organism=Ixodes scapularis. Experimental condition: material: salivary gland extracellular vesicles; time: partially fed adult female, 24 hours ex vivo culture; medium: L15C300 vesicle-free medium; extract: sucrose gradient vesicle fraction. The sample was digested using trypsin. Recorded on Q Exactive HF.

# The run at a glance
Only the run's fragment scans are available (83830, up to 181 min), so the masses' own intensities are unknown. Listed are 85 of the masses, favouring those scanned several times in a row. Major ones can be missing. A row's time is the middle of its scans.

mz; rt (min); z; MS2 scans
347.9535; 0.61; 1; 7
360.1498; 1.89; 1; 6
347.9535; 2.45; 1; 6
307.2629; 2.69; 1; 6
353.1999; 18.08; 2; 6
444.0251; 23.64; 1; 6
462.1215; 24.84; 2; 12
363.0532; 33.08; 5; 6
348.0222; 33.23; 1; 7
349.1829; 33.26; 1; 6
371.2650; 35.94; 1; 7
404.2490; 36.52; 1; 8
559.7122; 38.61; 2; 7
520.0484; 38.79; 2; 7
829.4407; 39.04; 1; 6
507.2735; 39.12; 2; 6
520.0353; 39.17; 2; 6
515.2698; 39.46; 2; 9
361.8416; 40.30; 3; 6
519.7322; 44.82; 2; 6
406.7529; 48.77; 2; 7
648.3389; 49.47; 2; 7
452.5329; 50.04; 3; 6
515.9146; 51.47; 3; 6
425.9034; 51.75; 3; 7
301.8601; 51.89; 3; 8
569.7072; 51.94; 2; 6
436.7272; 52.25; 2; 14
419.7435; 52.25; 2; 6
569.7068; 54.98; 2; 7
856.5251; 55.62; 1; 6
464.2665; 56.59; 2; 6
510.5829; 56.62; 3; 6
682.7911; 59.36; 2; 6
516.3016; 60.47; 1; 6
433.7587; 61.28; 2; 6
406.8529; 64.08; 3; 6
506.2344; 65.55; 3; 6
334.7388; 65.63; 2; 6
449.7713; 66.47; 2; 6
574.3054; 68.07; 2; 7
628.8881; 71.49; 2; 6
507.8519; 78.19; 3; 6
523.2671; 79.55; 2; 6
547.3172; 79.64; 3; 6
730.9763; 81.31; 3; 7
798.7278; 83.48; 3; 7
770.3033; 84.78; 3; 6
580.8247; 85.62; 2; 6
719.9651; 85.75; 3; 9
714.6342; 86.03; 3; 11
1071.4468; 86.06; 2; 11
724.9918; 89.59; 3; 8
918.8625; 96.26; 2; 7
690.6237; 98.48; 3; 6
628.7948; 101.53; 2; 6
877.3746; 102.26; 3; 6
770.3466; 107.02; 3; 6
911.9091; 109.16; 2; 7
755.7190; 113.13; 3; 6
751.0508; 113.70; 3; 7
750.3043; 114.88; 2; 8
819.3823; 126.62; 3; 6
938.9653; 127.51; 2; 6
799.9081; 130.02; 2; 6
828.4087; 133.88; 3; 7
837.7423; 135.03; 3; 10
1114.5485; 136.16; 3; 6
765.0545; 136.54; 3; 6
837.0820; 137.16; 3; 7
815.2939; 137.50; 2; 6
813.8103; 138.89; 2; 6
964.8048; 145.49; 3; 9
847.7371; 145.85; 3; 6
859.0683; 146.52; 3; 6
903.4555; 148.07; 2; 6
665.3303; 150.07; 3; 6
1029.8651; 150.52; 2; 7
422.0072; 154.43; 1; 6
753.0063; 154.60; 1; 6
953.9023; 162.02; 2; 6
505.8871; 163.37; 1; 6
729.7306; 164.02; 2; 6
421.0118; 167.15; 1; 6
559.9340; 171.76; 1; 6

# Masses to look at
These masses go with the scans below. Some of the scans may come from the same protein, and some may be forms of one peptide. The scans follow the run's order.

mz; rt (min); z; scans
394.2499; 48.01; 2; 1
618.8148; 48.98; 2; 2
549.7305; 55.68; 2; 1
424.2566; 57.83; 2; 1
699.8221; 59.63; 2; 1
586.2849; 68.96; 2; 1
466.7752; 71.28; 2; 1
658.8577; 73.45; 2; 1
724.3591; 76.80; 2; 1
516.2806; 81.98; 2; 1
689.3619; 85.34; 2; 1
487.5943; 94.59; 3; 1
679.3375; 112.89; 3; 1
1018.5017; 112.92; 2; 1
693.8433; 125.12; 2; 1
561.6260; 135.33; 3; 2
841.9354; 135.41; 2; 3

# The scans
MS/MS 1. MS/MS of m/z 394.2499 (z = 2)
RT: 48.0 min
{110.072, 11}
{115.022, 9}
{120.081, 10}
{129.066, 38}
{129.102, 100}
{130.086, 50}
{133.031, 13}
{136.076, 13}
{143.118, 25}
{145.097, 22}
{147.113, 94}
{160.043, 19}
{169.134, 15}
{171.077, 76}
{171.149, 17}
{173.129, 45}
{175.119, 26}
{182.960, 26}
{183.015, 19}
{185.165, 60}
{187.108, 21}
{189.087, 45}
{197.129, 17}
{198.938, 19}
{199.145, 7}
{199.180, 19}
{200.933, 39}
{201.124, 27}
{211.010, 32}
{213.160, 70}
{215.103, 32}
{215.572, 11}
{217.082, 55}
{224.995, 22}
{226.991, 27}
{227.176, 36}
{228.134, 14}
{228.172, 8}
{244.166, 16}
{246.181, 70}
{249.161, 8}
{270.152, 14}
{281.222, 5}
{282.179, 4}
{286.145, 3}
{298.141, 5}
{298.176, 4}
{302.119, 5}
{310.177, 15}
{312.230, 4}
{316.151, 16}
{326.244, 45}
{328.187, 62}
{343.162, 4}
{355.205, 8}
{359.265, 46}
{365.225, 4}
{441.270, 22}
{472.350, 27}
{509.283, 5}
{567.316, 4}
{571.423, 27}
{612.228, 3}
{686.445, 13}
Labelled peaks:
129.10: y1-H2O
130.09: y1-NH3
147.11: y1
189.09: a2
217.08: b2
228.17: y2-H2O
246.18: y2
298.14: b3-H2O
316.15: b3
326.24: int. VIL
328.19: int. DVI
359.27: y3
441.27: int. DVIL
472.35: y4
571.42: y5
686.45: y6
Proposed peptide: TDVILVK (99%)
From: Putative low-density lipoprotein receptor domain class a (A0A4D5RQU9)

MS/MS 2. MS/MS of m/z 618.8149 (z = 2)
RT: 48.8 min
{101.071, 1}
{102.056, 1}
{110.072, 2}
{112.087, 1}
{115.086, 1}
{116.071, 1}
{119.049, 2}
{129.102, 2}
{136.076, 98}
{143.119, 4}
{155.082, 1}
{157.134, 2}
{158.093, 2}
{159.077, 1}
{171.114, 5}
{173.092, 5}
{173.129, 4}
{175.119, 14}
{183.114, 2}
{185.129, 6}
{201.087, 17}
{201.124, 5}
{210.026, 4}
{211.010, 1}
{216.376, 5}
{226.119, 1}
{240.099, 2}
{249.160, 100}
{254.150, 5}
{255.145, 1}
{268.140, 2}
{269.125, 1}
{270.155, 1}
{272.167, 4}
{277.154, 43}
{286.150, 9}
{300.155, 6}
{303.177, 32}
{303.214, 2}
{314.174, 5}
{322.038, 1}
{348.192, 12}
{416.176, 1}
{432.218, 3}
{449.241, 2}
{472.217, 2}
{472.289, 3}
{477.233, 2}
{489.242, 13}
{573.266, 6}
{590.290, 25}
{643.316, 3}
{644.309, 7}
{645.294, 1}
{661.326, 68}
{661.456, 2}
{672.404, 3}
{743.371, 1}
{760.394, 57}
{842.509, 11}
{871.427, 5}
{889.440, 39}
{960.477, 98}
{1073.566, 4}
Labelled peaks:
101.07: imm(Q)
102.06: imm(E)
112.09: imm(R-NH3)
136.08: imm(Y)
143.12: int. VA-CO
155.08: int. AT-H2O
157.13: int. LA-CO
158.09: y1-NH3
159.08: int. TG
171.11: int. VA
173.09: int. AT
175.12: y1
185.13: int. LA
201.09: int. AE
249.16: a2
277.15: b2
286.15: y2-NH3
300.16: int. AEV
303.18: y2
314.17: int. LAE
348.19: b3
416.18: int. TGEQ
432.22: y3
449.24: a4
472.22: y4-NH3
477.23: b4
489.24: y4
573.27: y5-NH3
590.29: y5
643.32: y6-H2O
661.33: y6
743.37: y7-NH3
760.39: y7
871.43: y8-H2O
889.44: y8
960.48: y9
1073.57: y10
Proposed peptide: YLAEVATGEQR (99%)
From: 14-3-3 protein zeta (A0A4D5RBY2)

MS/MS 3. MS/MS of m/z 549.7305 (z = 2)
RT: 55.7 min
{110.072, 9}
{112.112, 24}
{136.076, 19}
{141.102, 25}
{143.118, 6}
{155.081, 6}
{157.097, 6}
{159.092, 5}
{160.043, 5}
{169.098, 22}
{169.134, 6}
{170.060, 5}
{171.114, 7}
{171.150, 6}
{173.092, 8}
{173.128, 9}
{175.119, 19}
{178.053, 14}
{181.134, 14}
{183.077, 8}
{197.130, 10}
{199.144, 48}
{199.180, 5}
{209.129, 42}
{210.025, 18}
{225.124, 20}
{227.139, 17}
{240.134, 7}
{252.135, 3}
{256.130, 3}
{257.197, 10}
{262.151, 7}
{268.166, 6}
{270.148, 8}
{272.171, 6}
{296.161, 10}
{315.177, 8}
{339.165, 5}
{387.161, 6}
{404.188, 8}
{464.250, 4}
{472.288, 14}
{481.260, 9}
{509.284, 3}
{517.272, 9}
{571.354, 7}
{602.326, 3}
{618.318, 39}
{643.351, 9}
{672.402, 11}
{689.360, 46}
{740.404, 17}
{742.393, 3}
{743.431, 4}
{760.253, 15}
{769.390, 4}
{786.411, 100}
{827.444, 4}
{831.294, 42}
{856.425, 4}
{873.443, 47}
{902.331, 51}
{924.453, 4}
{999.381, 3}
Labelled peaks: none made
Proposed peptide: no reliable match

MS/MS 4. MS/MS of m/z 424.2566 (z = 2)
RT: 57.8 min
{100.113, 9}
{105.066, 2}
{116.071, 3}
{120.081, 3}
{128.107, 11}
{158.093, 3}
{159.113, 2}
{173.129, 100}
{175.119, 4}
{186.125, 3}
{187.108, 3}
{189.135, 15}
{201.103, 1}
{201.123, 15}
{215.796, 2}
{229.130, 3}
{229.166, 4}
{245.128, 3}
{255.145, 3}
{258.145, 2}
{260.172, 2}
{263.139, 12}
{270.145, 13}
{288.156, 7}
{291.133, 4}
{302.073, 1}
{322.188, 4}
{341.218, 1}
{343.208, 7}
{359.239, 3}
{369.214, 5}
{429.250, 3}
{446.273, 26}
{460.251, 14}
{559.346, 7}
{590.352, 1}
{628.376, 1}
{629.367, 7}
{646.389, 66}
Labelled peaks:
158.09: y1-NH3
159.11: int. VS-CO
173.13: a2
175.12: y1
187.11: int. VS
201.12: b2
270.15: b3-H2O
288.16: b3
429.25: y4-NH3
446.27: y4
628.38: y6-H2O
629.37: y6-NH3
646.39: y6
Proposed peptide: TVSLTGLR as its M+1 isotope (95%)
From: Acetyl-CoA carboxylase, putative (IscW_ISCW021913, B7QAH9)

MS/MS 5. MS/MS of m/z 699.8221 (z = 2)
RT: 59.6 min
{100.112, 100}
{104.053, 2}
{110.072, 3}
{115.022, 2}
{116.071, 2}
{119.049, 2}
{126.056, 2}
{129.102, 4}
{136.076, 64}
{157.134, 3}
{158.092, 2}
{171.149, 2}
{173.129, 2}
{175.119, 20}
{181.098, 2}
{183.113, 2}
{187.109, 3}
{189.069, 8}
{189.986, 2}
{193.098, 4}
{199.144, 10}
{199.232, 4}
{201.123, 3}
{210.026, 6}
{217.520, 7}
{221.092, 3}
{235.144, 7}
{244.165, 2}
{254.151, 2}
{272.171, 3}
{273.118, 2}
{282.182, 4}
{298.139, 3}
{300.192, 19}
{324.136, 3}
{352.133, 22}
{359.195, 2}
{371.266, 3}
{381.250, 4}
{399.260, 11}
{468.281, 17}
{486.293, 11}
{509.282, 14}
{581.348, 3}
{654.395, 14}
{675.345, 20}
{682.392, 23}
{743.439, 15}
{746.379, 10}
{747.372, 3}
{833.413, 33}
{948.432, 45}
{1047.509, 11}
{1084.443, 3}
Labelled peaks:
104.05: imm(M)
136.08: imm(Y)
158.09: y1-NH3
175.12: y1
189.07: b2
193.10: int. GY-CO
221.09: int. GY
273.12: y2-NH3
324.14: a3
352.13: b3
675.35: y6
746.38: y7
833.41: y8
948.43: y9
1047.51: y10
Proposed peptide: MGYVDSAGTNIDR (99%)
From: Secreted salivary gland peptide, putative (8023768, B7P2T1)

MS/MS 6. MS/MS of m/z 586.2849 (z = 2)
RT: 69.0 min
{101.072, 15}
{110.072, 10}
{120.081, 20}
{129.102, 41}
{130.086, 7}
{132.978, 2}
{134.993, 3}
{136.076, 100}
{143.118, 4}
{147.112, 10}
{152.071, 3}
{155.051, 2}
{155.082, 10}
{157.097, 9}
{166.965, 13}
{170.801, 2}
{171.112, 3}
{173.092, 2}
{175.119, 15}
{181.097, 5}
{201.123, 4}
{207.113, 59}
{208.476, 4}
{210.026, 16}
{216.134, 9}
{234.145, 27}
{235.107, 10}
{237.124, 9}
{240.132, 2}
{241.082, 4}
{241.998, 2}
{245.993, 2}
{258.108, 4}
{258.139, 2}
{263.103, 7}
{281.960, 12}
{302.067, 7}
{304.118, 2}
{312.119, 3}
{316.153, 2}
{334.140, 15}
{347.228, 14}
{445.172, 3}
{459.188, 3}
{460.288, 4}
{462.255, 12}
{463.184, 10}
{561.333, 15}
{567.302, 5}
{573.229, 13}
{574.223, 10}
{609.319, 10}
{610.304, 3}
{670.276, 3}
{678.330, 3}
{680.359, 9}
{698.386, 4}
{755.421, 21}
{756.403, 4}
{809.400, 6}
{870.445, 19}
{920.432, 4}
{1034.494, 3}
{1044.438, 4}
Labelled peaks:
101.07: imm(Q)
120.08: imm(F)
129.10: y1-H2O
130.09: y1-NH3
136.08: imm(Y)
147.11: y1
201.12: int. IS
207.11: a2
216.13: y2-H2O
234.15: y2
235.11: b2
258.11: int. QE
263.10: int. FD
334.14: int. AFD
347.23: y3
462.26: y4
463.18: int. EAFD
609.32: y5
680.36: y6
809.40: y7
Proposed peptide: AYQEAFDISK (99%)
From: 14-3-3 protein zeta (A0A4D5RBY2)

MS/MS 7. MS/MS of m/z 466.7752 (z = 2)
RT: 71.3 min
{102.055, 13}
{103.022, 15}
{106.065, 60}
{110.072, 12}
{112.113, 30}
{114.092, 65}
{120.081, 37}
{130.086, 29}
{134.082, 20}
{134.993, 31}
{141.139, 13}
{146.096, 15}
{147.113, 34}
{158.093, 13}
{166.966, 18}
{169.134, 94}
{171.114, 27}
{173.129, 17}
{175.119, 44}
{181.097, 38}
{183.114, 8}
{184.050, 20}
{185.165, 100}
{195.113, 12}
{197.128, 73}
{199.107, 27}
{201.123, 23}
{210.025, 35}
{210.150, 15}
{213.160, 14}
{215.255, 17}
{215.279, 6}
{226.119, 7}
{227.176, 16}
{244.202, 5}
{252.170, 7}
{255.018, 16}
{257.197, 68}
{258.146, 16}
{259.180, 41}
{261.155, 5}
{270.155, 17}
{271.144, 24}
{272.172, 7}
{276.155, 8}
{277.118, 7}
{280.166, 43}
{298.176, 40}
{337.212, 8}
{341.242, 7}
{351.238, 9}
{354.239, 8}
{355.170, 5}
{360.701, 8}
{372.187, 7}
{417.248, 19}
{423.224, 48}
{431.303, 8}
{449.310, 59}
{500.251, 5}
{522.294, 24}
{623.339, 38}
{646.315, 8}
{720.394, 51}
Labelled peaks:
102.06: imm(E)
120.08: imm(F)
130.09: y1-NH3
147.11: y1
185.17: a2
213.16: b2
258.15: y2-H2O
276.16: y2
280.17: int. VPT-H2O
298.18: int. VPT
360.70: y6 2+
423.22: y3
522.29: y4
623.34: y5
720.39: y6
Proposed peptide: IVPTVFEK (99%)
From: COPII vesicle protein, putative (8032833, B7PXJ9)

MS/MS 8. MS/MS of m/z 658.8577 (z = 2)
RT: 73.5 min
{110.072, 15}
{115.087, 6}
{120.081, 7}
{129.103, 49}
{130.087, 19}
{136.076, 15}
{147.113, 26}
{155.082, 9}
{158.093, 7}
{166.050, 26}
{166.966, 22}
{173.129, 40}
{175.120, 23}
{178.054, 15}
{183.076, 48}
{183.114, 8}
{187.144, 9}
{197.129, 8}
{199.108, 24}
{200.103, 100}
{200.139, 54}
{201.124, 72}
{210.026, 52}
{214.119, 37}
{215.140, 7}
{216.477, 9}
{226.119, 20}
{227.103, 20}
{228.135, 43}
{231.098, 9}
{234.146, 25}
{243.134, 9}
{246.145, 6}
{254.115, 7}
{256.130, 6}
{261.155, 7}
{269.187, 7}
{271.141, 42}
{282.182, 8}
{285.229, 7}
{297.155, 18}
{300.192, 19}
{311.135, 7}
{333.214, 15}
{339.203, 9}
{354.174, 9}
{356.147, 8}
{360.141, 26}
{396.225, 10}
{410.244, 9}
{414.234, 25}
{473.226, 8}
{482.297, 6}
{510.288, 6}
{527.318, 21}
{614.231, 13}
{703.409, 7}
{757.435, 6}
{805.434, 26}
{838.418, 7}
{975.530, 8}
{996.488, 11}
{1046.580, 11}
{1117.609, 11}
Labelled peaks:
129.10: y1-H2O
130.09: y1-NH3
147.11: y1
183.08: b2-NH3
200.10: b2
234.15: y2
254.12: b3-NH3
271.14: b3
282.18: int. LVS-H2O
300.19: int. LVS
333.21: y3
360.14: int. TEE
473.23: int. ITEE
805.43: y7
975.53: y9
1046.58: y10
1117.61: y11
Proposed peptide: AQAAGITEELVSK (99%)
From: Putative transcription factor (A0A4D5RL89)

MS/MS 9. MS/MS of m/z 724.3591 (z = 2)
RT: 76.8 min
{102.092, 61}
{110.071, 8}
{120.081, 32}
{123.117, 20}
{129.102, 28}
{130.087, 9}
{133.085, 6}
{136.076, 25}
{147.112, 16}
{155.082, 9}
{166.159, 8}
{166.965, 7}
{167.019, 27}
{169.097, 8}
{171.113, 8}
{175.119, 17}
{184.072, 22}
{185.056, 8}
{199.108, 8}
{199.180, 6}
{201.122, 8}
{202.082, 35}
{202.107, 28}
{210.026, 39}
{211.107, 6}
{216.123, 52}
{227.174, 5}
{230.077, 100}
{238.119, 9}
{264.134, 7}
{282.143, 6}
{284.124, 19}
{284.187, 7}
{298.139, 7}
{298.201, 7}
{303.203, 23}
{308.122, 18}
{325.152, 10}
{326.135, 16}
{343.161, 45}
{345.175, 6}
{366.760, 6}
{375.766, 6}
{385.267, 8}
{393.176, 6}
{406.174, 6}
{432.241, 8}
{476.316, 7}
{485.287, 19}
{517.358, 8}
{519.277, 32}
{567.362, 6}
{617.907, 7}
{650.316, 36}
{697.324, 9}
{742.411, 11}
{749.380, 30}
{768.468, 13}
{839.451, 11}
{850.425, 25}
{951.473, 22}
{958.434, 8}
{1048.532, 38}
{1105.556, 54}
Labelled peaks:
129.10: y1-H2O
130.09: y1-NH3
147.11: y1
155.08: int. GP
171.11: int. LG
199.11: int. PT
201.12: int. TV
202.08: a2
230.08: b2
303.20: y3
325.15: b3-H2O
326.14: b3-NH3
343.16: b3
432.24: y4
519.28: y5
650.32: y6
749.38: y7
850.43: y8
951.47: y9
1048.53: y10
1105.56: y11
Proposed peptide: NDLGPTTVMSEGVK (99%)
From: Flavonol reductase/cinnamoyl-CoA reductase, putative (8030073, B7PJY6)

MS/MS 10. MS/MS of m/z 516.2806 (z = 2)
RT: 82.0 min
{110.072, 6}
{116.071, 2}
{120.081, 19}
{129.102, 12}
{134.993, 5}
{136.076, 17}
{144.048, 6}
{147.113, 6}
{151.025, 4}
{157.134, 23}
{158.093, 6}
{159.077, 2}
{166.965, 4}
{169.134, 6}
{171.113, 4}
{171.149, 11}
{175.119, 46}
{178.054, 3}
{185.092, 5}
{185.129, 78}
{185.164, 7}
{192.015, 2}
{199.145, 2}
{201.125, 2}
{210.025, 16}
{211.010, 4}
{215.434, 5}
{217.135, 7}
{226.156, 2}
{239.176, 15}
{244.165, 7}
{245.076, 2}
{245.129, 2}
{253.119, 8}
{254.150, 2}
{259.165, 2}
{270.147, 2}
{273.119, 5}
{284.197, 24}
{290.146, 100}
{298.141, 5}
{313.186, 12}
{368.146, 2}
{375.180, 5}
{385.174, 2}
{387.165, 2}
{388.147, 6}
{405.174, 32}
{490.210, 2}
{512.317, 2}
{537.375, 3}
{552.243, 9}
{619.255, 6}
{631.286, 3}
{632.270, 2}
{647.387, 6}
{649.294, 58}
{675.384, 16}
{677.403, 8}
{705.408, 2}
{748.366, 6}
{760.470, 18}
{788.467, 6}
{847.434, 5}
Labelled peaks:
120.08: imm(F)
157.13: a2
158.09: y1-NH3
171.11: int. AV
171.15: int. VV-CO
175.12: y1
185.13: b2
199.15: int. VV
217.14: int. PF-CO
245.13: int. PF
273.12: y2-NH3
284.20: b3
290.15: y2
387.17: y3-H2O
388.15: y3-NH3
405.17: y3
552.24: y4
631.29: y5-H2O
632.27: y5-NH3
649.29: y5
748.37: y6
847.43: y7
Proposed peptide: IAVVPFN[Deamidated]DR (99%)
From: Putative salivary protein (8037993, Q4PN05)

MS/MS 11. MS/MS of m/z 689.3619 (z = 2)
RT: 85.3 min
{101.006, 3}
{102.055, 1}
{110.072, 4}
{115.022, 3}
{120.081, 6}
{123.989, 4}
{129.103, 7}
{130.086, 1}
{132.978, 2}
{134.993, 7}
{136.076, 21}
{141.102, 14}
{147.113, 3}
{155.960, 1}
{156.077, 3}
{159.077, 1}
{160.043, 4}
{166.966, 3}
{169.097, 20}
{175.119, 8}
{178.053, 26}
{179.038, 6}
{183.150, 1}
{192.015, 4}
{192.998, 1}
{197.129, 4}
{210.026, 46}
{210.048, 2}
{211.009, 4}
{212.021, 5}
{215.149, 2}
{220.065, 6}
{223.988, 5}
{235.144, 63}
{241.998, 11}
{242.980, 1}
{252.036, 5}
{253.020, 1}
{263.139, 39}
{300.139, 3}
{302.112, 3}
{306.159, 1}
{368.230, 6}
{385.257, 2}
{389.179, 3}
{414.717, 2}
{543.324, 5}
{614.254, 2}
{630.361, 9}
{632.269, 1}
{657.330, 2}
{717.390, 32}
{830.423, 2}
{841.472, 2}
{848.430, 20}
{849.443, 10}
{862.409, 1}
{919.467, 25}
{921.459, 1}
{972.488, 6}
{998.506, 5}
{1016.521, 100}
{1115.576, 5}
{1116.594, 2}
Labelled peaks:
136.08: imm(Y)
141.10: int. PA-CO
159.08: int. GT
169.10: int. PA
175.12: y1
197.13: int. VP
235.14: a2
263.14: b2
300.14: int. PAM
368.23: y3-NH3
385.26: y3
543.32: y5
630.36: y6
717.39: y7
830.42: y8-H2O
848.43: y8
919.47: y9
998.51: y10-H2O
1016.52: y10
1115.58: y11
Proposed peptide: YVVPAMSSGTPLR (99%)
From: Putative low-density lipoprotein receptor domain class a (A0A4D5RQU9)

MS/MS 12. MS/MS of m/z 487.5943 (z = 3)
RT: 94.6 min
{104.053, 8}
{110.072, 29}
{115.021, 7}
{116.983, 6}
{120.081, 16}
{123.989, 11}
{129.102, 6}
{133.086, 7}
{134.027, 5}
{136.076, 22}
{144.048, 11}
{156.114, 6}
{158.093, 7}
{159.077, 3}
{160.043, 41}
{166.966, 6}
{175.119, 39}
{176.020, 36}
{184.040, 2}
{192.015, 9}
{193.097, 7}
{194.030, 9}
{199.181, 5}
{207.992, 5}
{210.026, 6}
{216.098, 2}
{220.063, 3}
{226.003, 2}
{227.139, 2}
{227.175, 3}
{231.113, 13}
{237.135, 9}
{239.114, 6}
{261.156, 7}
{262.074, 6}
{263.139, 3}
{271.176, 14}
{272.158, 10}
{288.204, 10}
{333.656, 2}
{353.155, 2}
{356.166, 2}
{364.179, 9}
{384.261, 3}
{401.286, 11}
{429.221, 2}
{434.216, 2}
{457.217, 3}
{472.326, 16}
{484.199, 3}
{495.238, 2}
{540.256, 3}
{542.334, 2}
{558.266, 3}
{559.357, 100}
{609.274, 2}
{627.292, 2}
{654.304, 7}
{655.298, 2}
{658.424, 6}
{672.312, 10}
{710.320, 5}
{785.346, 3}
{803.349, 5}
Labelled peaks:
104.05: imm(M)
110.07: imm(H)
136.08: imm(Y)
158.09: y1-NH3
159.08: int. SA
175.12: y1
193.10: a2
199.18: int. IL-CO
216.10: int. TN
227.18: int. IL
237.14: int. VH
239.11: int. HT
263.14: int. YV
271.18: y2-NH3
272.16: int. SAI
288.20: y2
353.16: int. HTN
384.26: y3-NH3
401.29: y3
457.22: b4
472.33: y4
484.20: int. HTNM
495.24: b9 2+
540.26: b5-H2O
542.33: y5-NH3
558.27: b5
559.36: y5
654.30: b6-H2O
658.42: y6
672.31: b6
785.35: b7-H2O
803.35: b7
Proposed peptide: GYVHTNMVSAILR (99%)
From: Putative troponin c (A0A4D5RZS5)

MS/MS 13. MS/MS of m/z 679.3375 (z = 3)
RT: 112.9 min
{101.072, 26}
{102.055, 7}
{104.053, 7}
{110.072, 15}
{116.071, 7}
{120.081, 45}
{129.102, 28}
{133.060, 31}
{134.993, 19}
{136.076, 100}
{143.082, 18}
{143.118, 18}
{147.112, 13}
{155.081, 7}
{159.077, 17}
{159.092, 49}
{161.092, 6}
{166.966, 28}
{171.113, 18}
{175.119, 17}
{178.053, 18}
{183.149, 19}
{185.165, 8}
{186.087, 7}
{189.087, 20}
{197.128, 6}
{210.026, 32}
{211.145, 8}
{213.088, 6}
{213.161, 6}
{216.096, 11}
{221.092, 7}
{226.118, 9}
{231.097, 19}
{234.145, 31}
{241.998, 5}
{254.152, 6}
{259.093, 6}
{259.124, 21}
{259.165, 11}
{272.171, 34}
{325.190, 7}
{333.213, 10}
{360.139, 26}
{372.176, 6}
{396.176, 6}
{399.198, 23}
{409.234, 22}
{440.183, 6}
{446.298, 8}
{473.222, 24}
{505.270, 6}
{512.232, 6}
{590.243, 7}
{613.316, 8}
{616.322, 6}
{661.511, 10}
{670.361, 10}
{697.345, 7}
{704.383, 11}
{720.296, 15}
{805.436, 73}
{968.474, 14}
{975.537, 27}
Relative to scan 8, the neutral mass is about 719.29 Da heavier. Shared peaks include scan 8's y1, y2, y3, y7 and y9.
Labelled peaks:
101.07: imm(Q)
102.06: imm(E)
104.05: imm(M)
129.10: y1-H2O
147.11: y1
161.09: a2
189.09: b2
234.15: y2
333.21: y3
360.14: int. TEE
372.18: int. EEL
446.30: y4
473.22: int. ITEE
704.38: y6
720.30: b7
805.44: y7
975.54: y9
Proposed peptide: STGQSQMAQAAGITEELVSK (90%)
From: Putative transcription factor (A0A4D5RL89)

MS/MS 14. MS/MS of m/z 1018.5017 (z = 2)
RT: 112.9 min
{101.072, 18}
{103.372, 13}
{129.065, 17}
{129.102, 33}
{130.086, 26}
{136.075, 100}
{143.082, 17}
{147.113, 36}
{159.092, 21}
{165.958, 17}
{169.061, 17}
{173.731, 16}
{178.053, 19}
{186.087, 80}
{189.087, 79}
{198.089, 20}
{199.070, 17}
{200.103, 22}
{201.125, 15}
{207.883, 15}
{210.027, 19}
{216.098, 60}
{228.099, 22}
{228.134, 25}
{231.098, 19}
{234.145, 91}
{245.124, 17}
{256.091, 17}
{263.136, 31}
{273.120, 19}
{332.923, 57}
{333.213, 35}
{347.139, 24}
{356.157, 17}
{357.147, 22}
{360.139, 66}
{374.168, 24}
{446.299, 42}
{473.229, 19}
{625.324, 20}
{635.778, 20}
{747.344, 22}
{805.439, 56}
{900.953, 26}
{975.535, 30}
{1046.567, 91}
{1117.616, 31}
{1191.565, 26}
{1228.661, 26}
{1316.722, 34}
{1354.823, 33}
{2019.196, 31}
Same neutral mass as scan 13, at another charge and at about the same time. The peaks in common include scan 13's b2, y1, y2, y3, y4, y7 and y9.
Labelled peaks:
101.07: imm(Q)
129.10: y1-H2O
130.09: y1-NH3
147.11: y1
189.09: b2
200.10: int. AAG
228.10: b3-H2O
234.15: y2
273.12: int. GQS
333.21: y3
347.14: int. SQM
356.16: b4-H2O
357.15: b4-NH3
360.14: int. TEE
374.17: b4
446.30: y4
473.23: int. ITEE
805.44: y7
975.54: y9
1046.57: y10
1117.62: y11
1228.66: y12-NH3
1316.72: y13
Proposed peptide: STGQSQMAQAAGITEELVSK (99%)
From: Putative transcription factor (A0A4D5RL89)

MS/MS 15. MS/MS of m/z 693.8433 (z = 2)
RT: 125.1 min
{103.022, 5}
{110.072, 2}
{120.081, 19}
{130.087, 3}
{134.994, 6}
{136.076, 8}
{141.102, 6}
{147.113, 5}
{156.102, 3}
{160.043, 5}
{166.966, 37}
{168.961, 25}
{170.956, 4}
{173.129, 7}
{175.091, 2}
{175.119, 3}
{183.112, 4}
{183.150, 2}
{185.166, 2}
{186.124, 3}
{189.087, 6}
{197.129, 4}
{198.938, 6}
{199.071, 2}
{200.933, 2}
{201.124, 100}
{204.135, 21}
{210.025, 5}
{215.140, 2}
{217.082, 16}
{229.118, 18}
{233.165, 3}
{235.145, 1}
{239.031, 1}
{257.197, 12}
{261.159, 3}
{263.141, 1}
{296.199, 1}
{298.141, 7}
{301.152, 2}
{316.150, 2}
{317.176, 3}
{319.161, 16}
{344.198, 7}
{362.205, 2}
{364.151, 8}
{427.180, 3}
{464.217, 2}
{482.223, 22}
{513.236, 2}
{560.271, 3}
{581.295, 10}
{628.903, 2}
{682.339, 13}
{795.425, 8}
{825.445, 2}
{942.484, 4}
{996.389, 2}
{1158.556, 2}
Labelled peaks:
120.08: imm(F)
130.09: y1-NH3
136.08: imm(Y)
147.11: y1
186.12: y2-H2O
189.09: int. SE-CO
197.13: int. LT-H2O
199.07: int. SE-H2O
201.12: a2
204.14: y2
215.14: int. LT
217.08: int. SE
229.12: b2
233.17: int. FL-CO
235.15: int. VY-CO
261.16: int. FL
263.14: int. VY
298.14: b3-H2O
301.15: y3-H2O
316.15: b3
319.16: y3
344.20: int. FLT-H2O
362.21: int. FLT
364.15: int. SEF
427.18: b4-H2O
464.22: y4-H2O
482.22: y4
581.30: y5
682.34: y6
795.43: y7
942.48: y8
1158.56: y10
Proposed peptide: DISEFLTVYDGK (99%)
From: Putative low-density lipoprotein receptor domain class a (A0A4D5RQU9)

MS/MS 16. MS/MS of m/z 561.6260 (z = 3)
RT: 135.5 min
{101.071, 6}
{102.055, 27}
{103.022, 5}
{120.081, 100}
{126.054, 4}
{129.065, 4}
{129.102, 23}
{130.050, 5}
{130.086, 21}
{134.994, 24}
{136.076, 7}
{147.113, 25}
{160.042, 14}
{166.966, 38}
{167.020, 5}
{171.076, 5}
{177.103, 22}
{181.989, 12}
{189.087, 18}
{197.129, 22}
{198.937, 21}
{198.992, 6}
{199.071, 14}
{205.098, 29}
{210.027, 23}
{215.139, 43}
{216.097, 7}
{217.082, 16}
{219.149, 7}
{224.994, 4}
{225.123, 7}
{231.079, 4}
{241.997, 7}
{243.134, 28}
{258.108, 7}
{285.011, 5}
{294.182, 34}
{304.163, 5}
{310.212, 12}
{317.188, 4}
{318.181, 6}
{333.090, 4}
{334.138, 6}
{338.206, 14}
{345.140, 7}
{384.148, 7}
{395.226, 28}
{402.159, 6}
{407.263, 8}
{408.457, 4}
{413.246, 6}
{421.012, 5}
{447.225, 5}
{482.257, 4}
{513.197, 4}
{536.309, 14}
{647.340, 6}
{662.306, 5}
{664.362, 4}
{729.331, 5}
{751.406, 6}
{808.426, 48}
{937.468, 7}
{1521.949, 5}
Labelled peaks:
101.07: imm(Q)
102.06: a1
120.08: imm(F)
129.10: y1-H2O
130.09: y1-NH3
147.11: y1
177.10: int. GF-CO
189.09: int. SE-CO
199.07: int. SE-H2O
205.10: int. GF
215.14: a2
216.10: int. SQ
217.08: int. SE
225.12: b2-H2O
243.13: b2
258.11: int. QE
294.18: y2
318.18: int. IGF
338.21: b3-H2O
345.14: int. SQE
395.23: b4-H2O
407.26: y3
413.25: b4
536.31: y4
647.34: y5-NH3
664.36: y5
751.41: y6
808.43: y7
937.47: y8
Proposed peptide: ELIGFVSEGSQELFK (99%)
From: Putative salivary protein (8037993, Q4PN05)

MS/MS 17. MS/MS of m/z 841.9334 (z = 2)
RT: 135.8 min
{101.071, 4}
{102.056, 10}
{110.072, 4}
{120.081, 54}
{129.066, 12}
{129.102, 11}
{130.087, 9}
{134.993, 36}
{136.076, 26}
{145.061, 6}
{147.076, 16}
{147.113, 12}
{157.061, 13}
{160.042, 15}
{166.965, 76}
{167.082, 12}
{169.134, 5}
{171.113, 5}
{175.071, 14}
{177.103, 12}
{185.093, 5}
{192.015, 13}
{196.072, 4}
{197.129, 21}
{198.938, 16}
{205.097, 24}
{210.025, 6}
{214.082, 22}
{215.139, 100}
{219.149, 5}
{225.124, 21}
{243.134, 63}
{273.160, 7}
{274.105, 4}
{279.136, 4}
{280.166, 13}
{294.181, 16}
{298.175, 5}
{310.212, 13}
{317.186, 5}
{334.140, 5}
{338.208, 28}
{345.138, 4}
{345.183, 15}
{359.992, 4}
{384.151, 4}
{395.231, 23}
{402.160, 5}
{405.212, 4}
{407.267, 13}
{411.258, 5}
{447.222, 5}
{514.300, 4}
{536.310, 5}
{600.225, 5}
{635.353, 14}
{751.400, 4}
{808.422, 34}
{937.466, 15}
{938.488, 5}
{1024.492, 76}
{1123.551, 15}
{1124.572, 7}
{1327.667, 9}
Same neutral mass as scan 16, at another charge and at about the same time. Shared peaks include that scan's b2, y1, y2, y3, y4, y6, y7 and y8.
Labelled peaks:
101.07: imm(Q)
102.06: a1
120.08: imm(F)
129.10: y1-H2O
130.09: y1-NH3
145.06: int. GS
147.11: y1
171.11: int. IG
177.10: int. GF-CO
205.10: int. GF
215.14: a2
225.12: b2-H2O
243.13: b2
274.11: int. SEG
294.18: y2
338.21: b3-H2O
395.23: b4-H2O
402.16: int. EGSQ
407.27: y3
536.31: y4
751.40: y6
808.42: y7
937.47: y8
1024.49: y9
1123.55: y10
1327.67: y12
Proposed peptide: ELIGFVSEGSQELFK (99%)
From: Putative salivary protein (8037993, Q4PN05)

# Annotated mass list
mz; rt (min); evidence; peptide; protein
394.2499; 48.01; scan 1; TDVILVK; Putative low-density lipoprotein receptor domain class a (A0A4D5RQU9)
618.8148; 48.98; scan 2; YLAEVATGEQR; 14-3-3 protein zeta (A0A4D5RBY2)
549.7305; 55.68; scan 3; unknown; -
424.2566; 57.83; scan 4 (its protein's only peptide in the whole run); TVSLTGLR as its M+1 isotope; Acetyl-CoA carboxylase, putative (B7QAH9) (rests on one peptide)
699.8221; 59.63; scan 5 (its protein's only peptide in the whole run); MGYVDSAGTNIDR; Secreted salivary gland peptide, putative (B7P2T1) (rests on one peptide)
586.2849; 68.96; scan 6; AYQEAFDISK; 14-3-3 protein zeta (A0A4D5RBY2)
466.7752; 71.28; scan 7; IVPTVFEK; COPII vesicle protein, putative (B7PXJ9)
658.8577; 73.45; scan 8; AQAAGITEELVSK; Putative transcription factor (A0A4D5RL89)
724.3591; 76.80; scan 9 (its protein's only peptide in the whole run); NDLGPTTVMSEGVK; Flavonol reductase/cinnamoyl-CoA reductase, putative (B7PJY6) (rests on one peptide)
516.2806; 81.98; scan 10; IAVVPFN[Deamidated]DR; Putative salivary protein (Q4PN05)
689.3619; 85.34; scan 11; YVVPAMSSGTPLR; Putative low-density lipoprotein receptor domain class a (A0A4D5RQU9)
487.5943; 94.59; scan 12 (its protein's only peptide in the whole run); GYVHTNMVSAILR; Putative troponin c (A0A4D5RZS5) (rests on one peptide)
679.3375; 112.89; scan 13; STGQSQMAQAAGITEELVSK; Putative transcription factor (A0A4D5RL89)
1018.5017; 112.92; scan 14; STGQSQMAQAAGITEELVSK; Putative transcription factor (A0A4D5RL89)
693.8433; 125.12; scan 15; DISEFLTVYDGK; Putative low-density lipoprotein receptor domain class a (A0A4D5RQU9)
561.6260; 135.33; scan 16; ELIGFVSEGSQELFK; Putative salivary protein (Q4PN05)
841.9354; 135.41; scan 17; ELIGFVSEGSQELFK; Putative salivary protein (Q4PN05)

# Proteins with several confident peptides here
- Scans 1, 11 and 15: 3 peptides of Putative low-density lipoprotein receptor domain class a (A0A4D5RQU9). These scans cover residues 744-755 and 775-794 of its 905 residues.
- Scans 2 and 6: 2 peptides of 14-3-3 protein zeta (A0A4D5RBY2). These scans cover residues 132-142 and 152-161 of its 249 residues.
- Scans 8, 13 and 14: 2 peptides of Putative transcription factor (A0A4D5RL89). These scans cover residues 114-133 of its 285 residues.
- Scans 10, 16 and 17: 2 peptides of Putative salivary protein (8037993, Q4PN05). These scans cover residues 80-94 and 135-143 of its 229 residues.